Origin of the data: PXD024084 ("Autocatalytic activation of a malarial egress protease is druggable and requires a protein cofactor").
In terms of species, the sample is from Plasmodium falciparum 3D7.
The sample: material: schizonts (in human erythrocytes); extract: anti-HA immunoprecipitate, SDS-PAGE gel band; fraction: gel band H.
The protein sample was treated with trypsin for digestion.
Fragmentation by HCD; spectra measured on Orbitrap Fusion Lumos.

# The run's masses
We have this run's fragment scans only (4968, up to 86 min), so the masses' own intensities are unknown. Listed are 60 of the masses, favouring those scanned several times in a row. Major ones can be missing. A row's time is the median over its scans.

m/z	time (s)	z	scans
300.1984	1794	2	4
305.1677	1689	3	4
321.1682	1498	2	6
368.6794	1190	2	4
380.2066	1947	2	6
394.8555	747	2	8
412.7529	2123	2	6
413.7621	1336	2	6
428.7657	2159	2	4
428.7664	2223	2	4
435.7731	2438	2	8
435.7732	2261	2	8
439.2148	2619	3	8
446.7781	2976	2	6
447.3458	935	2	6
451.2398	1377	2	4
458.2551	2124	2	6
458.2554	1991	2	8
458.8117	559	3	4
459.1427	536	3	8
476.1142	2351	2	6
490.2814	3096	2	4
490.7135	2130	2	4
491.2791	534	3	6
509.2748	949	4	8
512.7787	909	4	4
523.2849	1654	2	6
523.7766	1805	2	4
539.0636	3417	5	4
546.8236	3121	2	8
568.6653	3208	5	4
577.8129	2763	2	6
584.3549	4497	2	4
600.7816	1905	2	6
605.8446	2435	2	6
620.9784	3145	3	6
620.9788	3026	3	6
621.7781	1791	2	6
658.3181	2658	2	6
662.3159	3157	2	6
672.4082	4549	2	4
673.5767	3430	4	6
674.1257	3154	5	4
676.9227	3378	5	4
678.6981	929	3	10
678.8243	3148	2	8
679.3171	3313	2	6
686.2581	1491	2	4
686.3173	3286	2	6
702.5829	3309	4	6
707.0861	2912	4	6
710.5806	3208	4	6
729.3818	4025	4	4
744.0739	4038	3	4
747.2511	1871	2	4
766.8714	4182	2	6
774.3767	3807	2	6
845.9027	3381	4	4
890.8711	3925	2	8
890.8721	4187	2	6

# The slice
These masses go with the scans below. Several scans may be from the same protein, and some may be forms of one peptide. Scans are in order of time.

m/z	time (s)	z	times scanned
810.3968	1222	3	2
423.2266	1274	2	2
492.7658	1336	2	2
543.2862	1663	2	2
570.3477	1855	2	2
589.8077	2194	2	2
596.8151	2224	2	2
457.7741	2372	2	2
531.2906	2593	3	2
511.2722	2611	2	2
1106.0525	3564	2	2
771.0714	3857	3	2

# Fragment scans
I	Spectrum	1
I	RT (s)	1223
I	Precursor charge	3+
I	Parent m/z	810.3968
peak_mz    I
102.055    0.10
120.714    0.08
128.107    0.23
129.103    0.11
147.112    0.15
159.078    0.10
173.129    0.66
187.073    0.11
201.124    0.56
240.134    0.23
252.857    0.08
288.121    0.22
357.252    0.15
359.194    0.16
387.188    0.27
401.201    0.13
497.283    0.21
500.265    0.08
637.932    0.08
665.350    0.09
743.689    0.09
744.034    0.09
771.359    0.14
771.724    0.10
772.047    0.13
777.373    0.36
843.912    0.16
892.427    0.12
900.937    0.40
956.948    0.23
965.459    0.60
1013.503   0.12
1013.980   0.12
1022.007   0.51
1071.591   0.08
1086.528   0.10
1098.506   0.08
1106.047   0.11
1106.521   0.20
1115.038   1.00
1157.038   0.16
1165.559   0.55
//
Ranking:
1. VTGEIENNEDKEDEEGRKPIK [0.99]
From: 60S ribosomal protein L5, putative (PF3D7_1424100, Q8ILL3)
Fragment assignments:
* 1115.038 = y19^2
* 173.129 = a2
* 965.459 = y16^2
* 201.124 = b2
* 1165.559 = y20^2
* 1022.007 = y17^2
* 900.937 = y15^2
* 777.373 = y20^3
* 387.188 = b4
* 956.948 = y16-NH3^2
* 240.134 = b3-H2O
* 288.121 = internal TGE
* 1106.521 = y19-NH3^2
* 1157.038 = y20-NH3^2
* 359.194 = a4
* 843.912 = y14^2
* 147.112 = y1
* 357.252 = y3
* 401.201 = internal TGEI
* 892.427 = y15-NH3^2
* 1013.503 = y17-NH3^2
* 129.103 = y1-H2O
* 187.073 = internal GE
* 1106.047 = y19-H2O^2
* 102.055 = immonium E
* 159.078 = internal TG
* 1086.528 = y18^2
* 743.689 = y19^3
* 1071.591 = y9
* 500.265 = b5

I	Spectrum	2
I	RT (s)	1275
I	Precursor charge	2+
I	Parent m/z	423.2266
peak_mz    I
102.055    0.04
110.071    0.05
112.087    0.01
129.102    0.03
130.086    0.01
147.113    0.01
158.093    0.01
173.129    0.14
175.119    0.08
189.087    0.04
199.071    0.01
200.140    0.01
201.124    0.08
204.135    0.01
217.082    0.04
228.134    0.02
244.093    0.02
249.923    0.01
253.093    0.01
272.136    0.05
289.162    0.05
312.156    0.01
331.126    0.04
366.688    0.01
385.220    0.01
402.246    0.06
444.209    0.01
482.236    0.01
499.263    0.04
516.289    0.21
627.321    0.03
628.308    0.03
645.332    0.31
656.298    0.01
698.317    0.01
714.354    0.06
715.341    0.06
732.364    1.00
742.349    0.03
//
Ranking:
1. ISENLNR [0.99]
From: Merozoite surface protein MSA180 (PF3D7_1014100, Q8IJQ4)
Fragment assignments:
* 732.364 = y6
* 645.332 = y5
* 516.289 = y4
* 173.129 = a2
* 175.119 = y1
* 201.124 = b2
* 715.341 = y6-NH3
* 714.354 = y6-H2O
* 402.246 = y3
* 289.162 = y2
* 272.136 = y2-NH3
* 217.082 = internal SE
* 331.126 = internal SEN
* 499.263 = y4-NH3
* 189.087 = internal SE-CO
* 102.055 = immonium E
* 627.321 = y5-H2O
* 628.308 = y5-NH3
* 244.093 = internal EN
* 228.134 = internal NL
* 385.220 = y3-NH3
* 312.156 = b3-H2O
* 444.209 = b4
* 158.093 = y1-NH3
* 366.688 = y6^2
* 112.087 = immonium R-NH3
* 200.140 = internal NL-CO
* 199.071 = internal SE-H2O

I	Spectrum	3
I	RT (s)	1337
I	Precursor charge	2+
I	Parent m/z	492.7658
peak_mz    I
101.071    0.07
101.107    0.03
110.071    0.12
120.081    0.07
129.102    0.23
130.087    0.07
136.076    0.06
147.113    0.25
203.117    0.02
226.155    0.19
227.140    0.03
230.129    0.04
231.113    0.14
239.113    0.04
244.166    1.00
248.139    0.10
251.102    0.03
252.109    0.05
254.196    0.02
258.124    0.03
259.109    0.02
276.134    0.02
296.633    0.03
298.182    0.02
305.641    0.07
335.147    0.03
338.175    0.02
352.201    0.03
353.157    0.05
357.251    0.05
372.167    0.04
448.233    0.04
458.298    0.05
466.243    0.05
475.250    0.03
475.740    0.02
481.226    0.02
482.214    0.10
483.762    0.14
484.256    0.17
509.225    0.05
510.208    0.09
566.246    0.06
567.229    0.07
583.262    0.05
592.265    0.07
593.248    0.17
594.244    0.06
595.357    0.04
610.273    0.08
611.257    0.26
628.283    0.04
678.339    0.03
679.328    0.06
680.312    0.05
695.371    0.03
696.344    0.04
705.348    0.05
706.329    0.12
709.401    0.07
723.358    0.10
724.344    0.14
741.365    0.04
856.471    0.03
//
Ranking:
1. QFNHTLPK [0.99]
From: 60S ribosomal protein L7a (PF3D7_1424400, Q8ILL2)
Fragment assignments:
* 244.166 = y2
* 611.257 = b5-NH3
* 147.113 = y1
* 129.102 = y1-H2O
* 226.155 = y2-H2O
* 484.256 = precursor-NH3^2
* 483.762 = precursor-H2O^2
* 724.344 = b6-NH3
* 110.071 = immonium H
* 248.139 = a2
* 723.358 = b6-H2O
* 510.208 = b4-NH3
* 610.273 = b5-H2O
* 130.087 = y1-NH3
* 120.081 = immonium F
* 101.071 = a1
* 709.401 = y6
* 305.641 = b5-H2O^2
* 357.251 = y3
* 466.243 = internal NHTL
* 458.298 = y4
* 252.109 = internal NH
* 353.157 = internal NHT
* 509.225 = b4-H2O
* 595.357 = y5
* 372.167 = b3-H2O
* 628.283 = b5
* 741.365 = b6
* 239.113 = internal HT
* 258.124 = b2-H2O
* 101.107 = immonium K
* 352.201 = internal HTL
* 335.147 = internal NHT-H2O
* 856.471 = y7
* 227.140 = y2-NH3
* 276.134 = b2
* 259.109 = b2-NH3
* 298.182 = y5^2

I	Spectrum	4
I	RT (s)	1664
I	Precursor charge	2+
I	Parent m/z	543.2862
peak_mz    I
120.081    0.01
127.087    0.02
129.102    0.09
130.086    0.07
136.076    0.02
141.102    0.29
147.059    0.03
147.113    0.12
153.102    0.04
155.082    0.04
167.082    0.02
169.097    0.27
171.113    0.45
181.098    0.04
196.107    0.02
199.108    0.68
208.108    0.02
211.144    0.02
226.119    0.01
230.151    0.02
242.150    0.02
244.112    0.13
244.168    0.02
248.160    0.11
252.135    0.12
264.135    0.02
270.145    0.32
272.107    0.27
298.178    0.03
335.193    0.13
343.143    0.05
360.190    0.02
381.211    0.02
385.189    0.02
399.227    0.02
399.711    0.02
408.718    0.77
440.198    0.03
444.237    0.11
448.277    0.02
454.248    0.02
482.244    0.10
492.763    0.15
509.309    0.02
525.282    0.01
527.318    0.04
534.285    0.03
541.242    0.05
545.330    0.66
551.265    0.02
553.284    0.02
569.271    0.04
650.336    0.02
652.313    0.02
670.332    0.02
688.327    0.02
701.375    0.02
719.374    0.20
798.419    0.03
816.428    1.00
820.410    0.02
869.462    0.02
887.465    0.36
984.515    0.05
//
Ranking:
1. TPAPC[Propionamide]PLSTK [0.90]
From: 60S ribosomal protein L7a (PF3D7_1424400, Q8ILL2)
Fragment assignments:
* 816.428 = y7
* 408.718 = y7^2
* 199.108 = b2
* 545.330 = y5
* 171.113 = a2
* 887.465 = y8
* 270.145 = b3
* 141.102 = internal PA-CO
* 169.097 = internal PA
* 272.107 = internal PC[Propionamide]
* 719.374 = y6
* 492.763 = y9^2
* 244.112 = internal PC[Propionamide]-CO
* 335.193 = y3
* 147.113 = y1
* 252.135 = b3-H2O
* 444.237 = y8^2
* 248.160 = y2
* 482.244 = internal PC[Propionamide]PL
* 129.102 = y1-H2O
* 130.086 = y1-NH3
* 343.143 = internal APC[Propionamide]
* 984.515 = y9
* 541.242 = b5
* 527.318 = y5-H2O
* 181.098 = b2-H2O
* 569.271 = internal PC[Propionamide]PLS
* 798.419 = y7-H2O
* 534.285 = precursor-H2O^2
* 298.178 = internal PLS
* 440.198 = internal PAPC[Propionamide]
* 230.151 = y2-H2O
* 399.227 = internal PLST
* 385.189 = internal C[Propionamide]PL
* 448.277 = y4
* 399.711 = y7-H2O^2
* 242.150 = a3
* 869.462 = y8-H2O
* 820.410 = b8-H2O
* 211.144 = internal PL
* 650.336 = internal PAPC[Propionamide]PL
* 360.190 = y6^2

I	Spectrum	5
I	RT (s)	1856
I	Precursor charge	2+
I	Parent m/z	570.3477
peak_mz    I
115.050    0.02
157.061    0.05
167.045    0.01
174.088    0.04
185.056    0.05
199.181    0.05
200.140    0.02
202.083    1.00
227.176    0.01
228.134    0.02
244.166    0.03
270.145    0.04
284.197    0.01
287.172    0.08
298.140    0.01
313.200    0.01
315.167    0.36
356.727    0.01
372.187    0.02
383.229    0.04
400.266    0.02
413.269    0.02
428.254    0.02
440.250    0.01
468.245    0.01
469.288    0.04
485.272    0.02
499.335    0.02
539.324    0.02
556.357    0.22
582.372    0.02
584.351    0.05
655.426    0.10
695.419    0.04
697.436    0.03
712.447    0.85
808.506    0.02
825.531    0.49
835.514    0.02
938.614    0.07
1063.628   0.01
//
Ranking:
1. SNIIGVGVRPK [0.99]
From: 60S ribosomal protein L7a (PF3D7_1424400, Q8ILL2)
Fragment assignments:
* 202.083 = b2
* 712.447 = y7
* 825.531 = y8
* 315.167 = b3
* 556.357 = y5
* 655.426 = y6
* 287.172 = a3
* 938.614 = y9
* 185.056 = b2-NH3
* 199.181 = internal II-CO
* 174.088 = a2
* 695.419 = y7-NH3
* 244.166 = y2
* 808.506 = y8-NH3
* 499.335 = y4
* 400.266 = y3
* 413.269 = y8^2
* 200.140 = internal NI-CO
* 228.134 = internal NI
* 485.272 = b5
* 428.254 = b4
* 298.140 = b3-NH3
* 313.200 = internal GVR
* 227.176 = internal II
* 284.197 = internal IIG
* 356.727 = y7^2
* 468.245 = b5-NH3

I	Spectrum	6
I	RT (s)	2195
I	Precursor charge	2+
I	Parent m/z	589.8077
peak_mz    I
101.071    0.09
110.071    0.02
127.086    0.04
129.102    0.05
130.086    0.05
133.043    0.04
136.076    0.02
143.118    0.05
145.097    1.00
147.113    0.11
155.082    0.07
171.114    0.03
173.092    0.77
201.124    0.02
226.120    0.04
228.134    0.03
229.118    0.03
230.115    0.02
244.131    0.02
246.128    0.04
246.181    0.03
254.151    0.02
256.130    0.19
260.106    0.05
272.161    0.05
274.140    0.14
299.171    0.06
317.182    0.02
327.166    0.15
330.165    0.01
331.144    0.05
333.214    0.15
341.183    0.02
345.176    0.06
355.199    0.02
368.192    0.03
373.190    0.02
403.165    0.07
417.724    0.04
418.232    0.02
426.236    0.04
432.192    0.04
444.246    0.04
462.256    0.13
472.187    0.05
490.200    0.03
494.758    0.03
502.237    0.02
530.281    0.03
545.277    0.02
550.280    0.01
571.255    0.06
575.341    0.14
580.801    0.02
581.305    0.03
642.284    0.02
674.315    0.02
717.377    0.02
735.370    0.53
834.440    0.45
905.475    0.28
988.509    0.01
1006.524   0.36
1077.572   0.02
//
Ranking:
1. TATAVC[Carbamidomethyl]LESVK [0.99]
From: 60S ribosomal protein L7a (PF3D7_1424400, Q8ILL2)
Fragment assignments:
* 145.097 = a2
* 173.092 = b2
* 735.370 = y6
* 834.440 = y7
* 1006.524 = y9
* 905.475 = y8
* 256.130 = b3-H2O
* 333.214 = y3
* 327.166 = b4-H2O
* 575.341 = y5
* 274.140 = b3
* 462.256 = y4
* 147.113 = y1
* 403.165 = internal C[Carbamidomethyl]LE
* 155.082 = b2-H2O
* 345.176 = b4
* 130.086 = y1-NH3
* 260.106 = internal VC[Carbamidomethyl]
* 272.161 = internal TAV
* 129.102 = y1-H2O
* 331.144 = internal AVC[Carbamidomethyl]
* 143.118 = internal AV-CO
* 226.120 = internal ATA-H2O
* 417.724 = y7^2
* 444.246 = b5
* 432.192 = internal TAVC[Carbamidomethyl]
* 133.043 = immonium C(cam)
* 426.236 = b5-H2O
* 246.181 = y2
* 530.281 = y10-H2O^2
* 490.200 = internal C[Carbamidomethyl]LES
* 368.192 = y6^2
* 494.758 = y9-H2O^2
* 171.114 = internal AV
* 254.151 = internal TAV-H2O
* 373.190 = internal VC[Carbamidomethyl]L
* 580.801 = precursor-H2O^2
* 1077.572 = y10
* 502.237 = internal VC[Carbamidomethyl]LE
* 244.131 = internal ATA
* 317.182 = a4
* 988.509 = y9-H2O
* 330.165 = internal LES

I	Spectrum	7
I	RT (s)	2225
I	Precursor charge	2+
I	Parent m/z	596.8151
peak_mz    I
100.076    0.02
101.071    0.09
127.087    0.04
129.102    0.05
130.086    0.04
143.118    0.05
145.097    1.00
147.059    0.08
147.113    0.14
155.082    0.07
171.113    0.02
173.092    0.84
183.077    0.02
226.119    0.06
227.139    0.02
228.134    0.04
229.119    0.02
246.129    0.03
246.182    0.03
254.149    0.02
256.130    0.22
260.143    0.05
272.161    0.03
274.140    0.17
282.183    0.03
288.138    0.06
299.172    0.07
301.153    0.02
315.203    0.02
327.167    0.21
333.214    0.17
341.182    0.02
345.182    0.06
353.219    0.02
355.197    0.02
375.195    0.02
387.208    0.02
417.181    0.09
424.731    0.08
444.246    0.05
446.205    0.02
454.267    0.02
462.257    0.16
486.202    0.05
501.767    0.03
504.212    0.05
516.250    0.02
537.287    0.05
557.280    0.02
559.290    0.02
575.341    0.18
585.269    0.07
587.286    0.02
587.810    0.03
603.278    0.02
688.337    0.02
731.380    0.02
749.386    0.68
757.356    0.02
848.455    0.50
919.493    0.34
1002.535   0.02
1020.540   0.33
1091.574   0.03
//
Compared with scan 6, the neutral mass is about 14.01 Da heavier. Recurring here: that scan's b2, b3, b5, y1, y2, y3, y4 and y5. Shifted by that mass, divided by the ion's charge: that scan's y6 to 749.386, y6^2 to 375.195, y7 to 848.455, y7^2 to 424.731, y8 to 919.493.
Ranking:
1. TATAVC[Propionamide]LESVK [0.90]
From: 60S ribosomal protein L7a (PF3D7_1424400, Q8ILL2)
Fragment assignments:
* 145.097 = a2
* 173.092 = b2
* 749.386 = y6
* 848.455 = y7
* 919.493 = y8
* 1020.540 = y9
* 256.130 = b3-H2O
* 327.167 = b4-H2O
* 575.341 = y5
* 274.140 = b3
* 333.214 = y3
* 462.257 = y4
* 147.113 = y1
* 417.181 = internal C[Propionamide]LE
* 424.731 = y7^2
* 155.082 = b2-H2O
* 288.138 = internal C[Propionamide]L
* 129.102 = y1-H2O
* 504.212 = internal C[Propionamide]LES
* 537.287 = y10-H2O^2
* 143.118 = internal AV-CO
* 260.143 = internal C[Propionamide]L-CO
* 444.246 = b5
* 130.086 = y1-NH3
* 246.182 = y2
* 501.767 = y9-H2O^2
* 587.810 = precursor-H2O^2
* 272.161 = internal TAV
* 1091.574 = y10
* 375.195 = y6^2
* 1002.535 = y9-H2O
* 446.205 = internal TAVC[Propionamide]
* 387.208 = internal VC[Propionamide]L
* 516.250 = internal VC[Propionamide]LE
* 254.149 = internal TAV-H2O
* 171.113 = internal AV
* 731.380 = b7
* 315.203 = y3-H2O

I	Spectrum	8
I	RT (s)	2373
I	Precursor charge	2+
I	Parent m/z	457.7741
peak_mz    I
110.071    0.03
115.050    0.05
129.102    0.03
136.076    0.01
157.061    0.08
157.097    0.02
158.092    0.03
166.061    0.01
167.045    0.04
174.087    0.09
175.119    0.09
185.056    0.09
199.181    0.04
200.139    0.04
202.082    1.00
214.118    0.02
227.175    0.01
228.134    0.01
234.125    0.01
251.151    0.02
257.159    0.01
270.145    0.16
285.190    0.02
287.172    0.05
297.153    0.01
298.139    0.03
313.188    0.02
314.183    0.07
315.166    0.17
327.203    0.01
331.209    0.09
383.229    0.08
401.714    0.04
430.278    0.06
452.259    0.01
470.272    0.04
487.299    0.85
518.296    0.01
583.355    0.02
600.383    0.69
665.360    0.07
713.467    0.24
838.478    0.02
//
Relative to scan 5, this peptide measures about 225.15 Da lighter. Shared peaks include scan 5's b2 and b3. Shifted by that mass: that scan's y3 to 175.119 (y1 here), y5 to 331.209 (y3 here), y6 to 430.278 (y4 here), y7 to 487.299 (y5 here), y8 to 600.383 (y6 here).
Ranking:
1. SNIIGVGVR [0.99]
From: 60S ribosomal protein L7a (PF3D7_1424400, Q8ILL2)
Fragment assignments:
* 202.082 = b2
* 487.299 = y5
* 600.383 = y6
* 713.467 = y7
* 315.166 = b3
* 185.056 = b2-NH3
* 175.119 = y1
* 331.209 = y3
* 174.087 = a2
* 314.183 = y3-NH3
* 430.278 = y4
* 287.172 = a3
* 199.181 = internal II-CO
* 470.272 = y5-NH3
* 200.139 = internal NI-CO
* 129.102 = internal GV-CO
* 158.092 = y1-NH3
* 298.139 = b3-NH3
* 157.097 = internal GV
* 583.355 = y6-NH3
* 313.188 = internal GVGV
* 214.118 = internal GVG
* 257.159 = y2-NH3
* 327.203 = internal IGVG
* 227.175 = internal II
* 297.153 = b3-H2O
* 228.134 = internal NI

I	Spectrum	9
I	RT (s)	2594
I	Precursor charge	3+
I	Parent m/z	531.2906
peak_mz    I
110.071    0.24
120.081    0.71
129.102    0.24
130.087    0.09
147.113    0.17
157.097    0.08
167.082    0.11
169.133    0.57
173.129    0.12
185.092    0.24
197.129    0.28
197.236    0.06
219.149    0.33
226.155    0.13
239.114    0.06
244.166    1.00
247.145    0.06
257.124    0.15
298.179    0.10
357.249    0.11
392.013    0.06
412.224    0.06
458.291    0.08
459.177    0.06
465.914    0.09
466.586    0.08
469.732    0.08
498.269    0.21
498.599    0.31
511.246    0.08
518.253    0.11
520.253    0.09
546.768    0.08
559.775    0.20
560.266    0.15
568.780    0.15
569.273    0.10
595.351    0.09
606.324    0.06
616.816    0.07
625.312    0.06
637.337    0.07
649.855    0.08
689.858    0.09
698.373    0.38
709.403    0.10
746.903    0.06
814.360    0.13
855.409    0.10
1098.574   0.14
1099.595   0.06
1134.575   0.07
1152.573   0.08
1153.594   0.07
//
Against scan 3, this peptide measures about 607.33 Da heavier. The peaks in common include scan 3's y1, y2, y3, y4, y5, y5^2 and y6.
Ranking:
1. VPPSINQFNHTLPK [0.99]
From: 60S ribosomal protein L7a (PF3D7_1424400, Q8ILL2)
Fragment assignments:
* 244.166 = y2
* 120.081 = immonium F
* 169.133 = a2
* 698.373 = y12^2
* 498.599 = y13^3 isotope
* 197.129 = b2
* 185.092 = internal PS
* 129.102 = y1-H2O
* 110.071 = immonium H
* 498.269 = y13^3
* 147.113 = y1
* 1098.574 = y9
* 226.155 = y2-H2O
* 357.249 = y3
* 167.082 = internal PS-H2O
* 298.179 = y5^2
* 709.403 = y6
* 130.087 = y1-NH3
* 595.351 = y5
* 689.858 = y12-NH3^2
* 649.855 = y11^2
* 157.097 = internal PS-CO
* 458.291 = y4
* 1134.575 = b10
* 746.903 = y13^2
* 239.114 = internal HT
* 606.324 = y10^2

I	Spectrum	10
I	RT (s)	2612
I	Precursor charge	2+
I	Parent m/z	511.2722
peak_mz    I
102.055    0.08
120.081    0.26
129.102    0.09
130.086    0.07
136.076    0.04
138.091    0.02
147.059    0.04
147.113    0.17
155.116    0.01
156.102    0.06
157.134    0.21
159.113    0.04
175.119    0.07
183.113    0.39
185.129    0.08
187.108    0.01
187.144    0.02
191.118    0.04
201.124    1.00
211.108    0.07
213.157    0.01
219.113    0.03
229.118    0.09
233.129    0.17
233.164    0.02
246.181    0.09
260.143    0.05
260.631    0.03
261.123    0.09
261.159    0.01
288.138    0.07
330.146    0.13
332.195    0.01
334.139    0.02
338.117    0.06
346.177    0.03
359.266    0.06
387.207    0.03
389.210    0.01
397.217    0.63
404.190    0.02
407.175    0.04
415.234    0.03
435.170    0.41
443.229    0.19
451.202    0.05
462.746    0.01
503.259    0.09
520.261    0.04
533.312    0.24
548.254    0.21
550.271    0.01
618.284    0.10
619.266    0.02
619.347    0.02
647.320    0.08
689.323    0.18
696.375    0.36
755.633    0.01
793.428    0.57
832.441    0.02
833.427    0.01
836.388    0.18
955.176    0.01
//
Ranking:
1. EVPYC[Propionamide]IVK [0.90]
From: 60S ribosomal protein L7a (PF3D7_1424400, Q8ILL2)
Fragment assignments:
* 201.124 = a2
* 397.217 = y6^2
* 793.428 = y6
* 435.170 = internal PYC[Propionamide]
* 696.375 = y5
* 533.312 = y4
* 548.254 = internal PYC[Propionamide]I
* 147.113 = y1
* 233.129 = internal PY-CO
* 129.102 = y1-H2O
* 261.123 = internal PY
* 246.181 = y2
* 229.118 = b2
* 102.055 = a1
* 647.320 = internal PYC[Propionamide]IV
* 288.138 = internal C[Propionamide]I
* 130.086 = y1-NH3
* 211.108 = b2-H2O
* 359.266 = y3
* 338.117 = internal YC[Propionamide]
* 451.202 = internal YC[Propionamide]I
* 260.143 = internal C[Propionamide]I-CO
* 136.076 = immonium Y
* 387.207 = internal C[Propionamide]IV
* 550.271 = internal YC[Propionamide]IV

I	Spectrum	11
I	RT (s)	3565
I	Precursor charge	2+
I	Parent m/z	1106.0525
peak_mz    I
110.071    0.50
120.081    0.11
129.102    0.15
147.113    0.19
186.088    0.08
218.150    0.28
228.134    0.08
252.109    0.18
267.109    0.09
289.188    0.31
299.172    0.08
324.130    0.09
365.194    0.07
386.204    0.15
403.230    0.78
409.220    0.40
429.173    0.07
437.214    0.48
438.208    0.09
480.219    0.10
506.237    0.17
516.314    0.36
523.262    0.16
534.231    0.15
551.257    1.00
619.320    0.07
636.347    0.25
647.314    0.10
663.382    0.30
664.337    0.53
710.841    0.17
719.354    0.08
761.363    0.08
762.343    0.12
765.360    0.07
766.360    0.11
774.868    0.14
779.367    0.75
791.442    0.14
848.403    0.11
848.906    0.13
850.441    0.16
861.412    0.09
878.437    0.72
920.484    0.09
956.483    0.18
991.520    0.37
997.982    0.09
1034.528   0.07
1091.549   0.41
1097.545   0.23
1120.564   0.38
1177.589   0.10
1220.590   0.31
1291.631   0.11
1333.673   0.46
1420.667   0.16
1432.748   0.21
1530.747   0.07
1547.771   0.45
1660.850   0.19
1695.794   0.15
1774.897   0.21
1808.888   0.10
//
Ranking:
1. LGEHNIDVLEGNEQFINAAK [0.99]
From: Trypsin (P00761, Sus scrofa), a common contaminant
Fragment assignments:
* 551.257 = b5
* 403.230 = y4
* 779.367 = b7
* 878.437 = b8
* 664.337 = b6
* 110.071 = immonium H
* 437.214 = b4
* 1333.673 = y12
* 1547.771 = y14
* 1091.549 = y10
* 409.220 = a4
* 1120.564 = b10
* 991.520 = b9
* 516.314 = y5
* 1220.590 = y11
* 289.188 = y3
* 663.382 = y6
* 218.150 = y2
* 636.347 = a6
* 1097.545 = precursor-NH3^2
* 1432.748 = y13
* 1774.897 = y16
* 147.113 = y1
* 1660.850 = y15
* 252.109 = internal HN
* 956.483 = y17^2
* 710.841 = b13^2
* 1420.667 = b13
* 523.262 = a5
* 850.441 = a8
* 534.231 = b5-NH3
* 129.102 = y1-H2O
* 1695.794 = b15
* 386.204 = y4-NH3
* 774.868 = b14^2
* 791.442 = y7
* 848.906 = b15^2 isotope
* 762.343 = b7-NH3
* 848.403 = b15^2
* 120.081 = immonium F
* 766.360 = b14-NH3^2
* 1291.631 = b12
* 480.219 = internal HNID
* 1808.888 = b16
* 647.314 = b6-NH3
* 1177.589 = b11
* 324.130 = internal GEH
* 920.484 = y8
* 267.109 = internal EH
* 861.412 = b8-NH3
* 228.134 = internal NI
* 761.363 = b7-H2O
* 299.172 = internal INA
* 186.088 = internal NA
* 365.194 = internal HNI
* 429.173 = internal GNEQ
* 1034.528 = y9

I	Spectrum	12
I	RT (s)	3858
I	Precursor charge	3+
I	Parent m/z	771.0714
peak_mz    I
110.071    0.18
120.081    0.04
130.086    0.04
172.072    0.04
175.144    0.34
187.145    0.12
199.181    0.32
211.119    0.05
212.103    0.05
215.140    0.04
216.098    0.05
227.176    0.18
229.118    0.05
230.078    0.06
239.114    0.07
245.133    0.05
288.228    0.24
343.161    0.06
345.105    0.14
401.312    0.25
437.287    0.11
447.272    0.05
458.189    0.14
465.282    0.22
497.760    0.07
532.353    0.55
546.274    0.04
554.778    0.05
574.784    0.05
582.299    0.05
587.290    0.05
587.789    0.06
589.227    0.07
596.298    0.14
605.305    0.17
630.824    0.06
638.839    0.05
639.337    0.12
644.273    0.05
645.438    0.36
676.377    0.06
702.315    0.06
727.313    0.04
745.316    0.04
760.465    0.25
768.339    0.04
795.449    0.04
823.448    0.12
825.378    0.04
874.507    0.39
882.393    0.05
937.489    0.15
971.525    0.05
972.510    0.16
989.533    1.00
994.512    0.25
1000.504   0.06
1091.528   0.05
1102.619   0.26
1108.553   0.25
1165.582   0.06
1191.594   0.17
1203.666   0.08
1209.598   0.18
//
Ranking: no reliable match

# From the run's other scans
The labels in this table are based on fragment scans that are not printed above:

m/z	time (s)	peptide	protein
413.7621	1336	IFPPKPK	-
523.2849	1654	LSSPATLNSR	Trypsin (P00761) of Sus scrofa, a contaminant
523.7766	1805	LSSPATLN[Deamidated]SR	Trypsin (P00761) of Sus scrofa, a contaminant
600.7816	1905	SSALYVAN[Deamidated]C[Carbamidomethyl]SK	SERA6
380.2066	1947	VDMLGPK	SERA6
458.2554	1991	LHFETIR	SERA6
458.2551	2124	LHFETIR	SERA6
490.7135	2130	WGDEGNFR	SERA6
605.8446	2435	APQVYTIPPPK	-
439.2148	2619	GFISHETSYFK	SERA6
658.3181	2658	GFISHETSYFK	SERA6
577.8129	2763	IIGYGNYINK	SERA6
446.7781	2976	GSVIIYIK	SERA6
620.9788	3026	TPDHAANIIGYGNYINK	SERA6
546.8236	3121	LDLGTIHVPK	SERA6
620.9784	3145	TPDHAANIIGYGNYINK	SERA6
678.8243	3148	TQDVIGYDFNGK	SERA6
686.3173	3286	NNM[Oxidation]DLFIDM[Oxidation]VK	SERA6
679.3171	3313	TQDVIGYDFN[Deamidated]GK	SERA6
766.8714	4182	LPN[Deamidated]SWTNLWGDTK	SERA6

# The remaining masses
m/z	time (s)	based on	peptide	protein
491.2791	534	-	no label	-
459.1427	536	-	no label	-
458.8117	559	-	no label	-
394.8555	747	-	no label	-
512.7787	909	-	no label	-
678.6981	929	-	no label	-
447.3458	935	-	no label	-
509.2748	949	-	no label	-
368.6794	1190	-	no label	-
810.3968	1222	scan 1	VTGEIENNEDKEDEEGRKPIK	60S ribosomal protein L5, putative (Q8ILL3)
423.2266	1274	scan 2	ISENLNR	Merozoite surface protein MSA180 (Q8IJQ4)
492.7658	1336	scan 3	QFNHTLPK	60S ribosomal protein L7a (Q8ILL2)
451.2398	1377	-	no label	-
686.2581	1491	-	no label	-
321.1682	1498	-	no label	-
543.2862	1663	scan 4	TPAPC[Propionamide]PLSTK	60S ribosomal protein L7a (Q8ILL2)
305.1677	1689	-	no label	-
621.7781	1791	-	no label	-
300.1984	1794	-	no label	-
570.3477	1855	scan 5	SNIIGVGVRPK	60S ribosomal protein L7a (Q8ILL2)
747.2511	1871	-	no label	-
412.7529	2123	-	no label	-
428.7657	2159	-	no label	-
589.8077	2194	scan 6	TATAVC[Carbamidomethyl]LESVK	60S ribosomal protein L7a (Q8ILL2)
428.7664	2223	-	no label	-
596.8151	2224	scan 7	TATAVC[Propionamide]LESVK	60S ribosomal protein L7a (Q8ILL2)
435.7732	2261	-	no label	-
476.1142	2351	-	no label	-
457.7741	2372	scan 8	SNIIGVGVR	60S ribosomal protein L7a (Q8ILL2)
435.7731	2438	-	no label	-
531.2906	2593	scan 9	VPPSINQFNHTLPK	60S ribosomal protein L7a (Q8ILL2)
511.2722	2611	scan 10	EVPYC[Propionamide]IVK	60S ribosomal protein L7a (Q8ILL2)
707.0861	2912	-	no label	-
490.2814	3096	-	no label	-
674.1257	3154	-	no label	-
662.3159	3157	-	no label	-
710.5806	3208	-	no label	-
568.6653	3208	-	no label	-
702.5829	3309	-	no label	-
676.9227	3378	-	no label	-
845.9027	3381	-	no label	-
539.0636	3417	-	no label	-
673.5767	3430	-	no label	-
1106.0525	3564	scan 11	LGEHNIDVLEGNEQFINAAK	Trypsin (P00761) of Sus scrofa, a contaminant
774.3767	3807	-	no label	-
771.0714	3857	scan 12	no label	-
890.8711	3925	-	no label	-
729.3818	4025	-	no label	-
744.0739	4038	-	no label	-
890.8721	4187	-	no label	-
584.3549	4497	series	likely an ethoxylated polymer, in a series 44.026 Da apart in neutral mass	-
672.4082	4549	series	likely an ethoxylated polymer, in a series 44.026 Da apart in neutral mass	-

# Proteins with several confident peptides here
- Scans 3, 4, 5, 6, 7, 8, 9 and 10: 7 peptides of 60S ribosomal protein L7a (PF3D7_1424400, Q8ILL2). These scans cover residues 15-24, 52-62, 90-103, 191-198 and 211-221 of its 283 residues.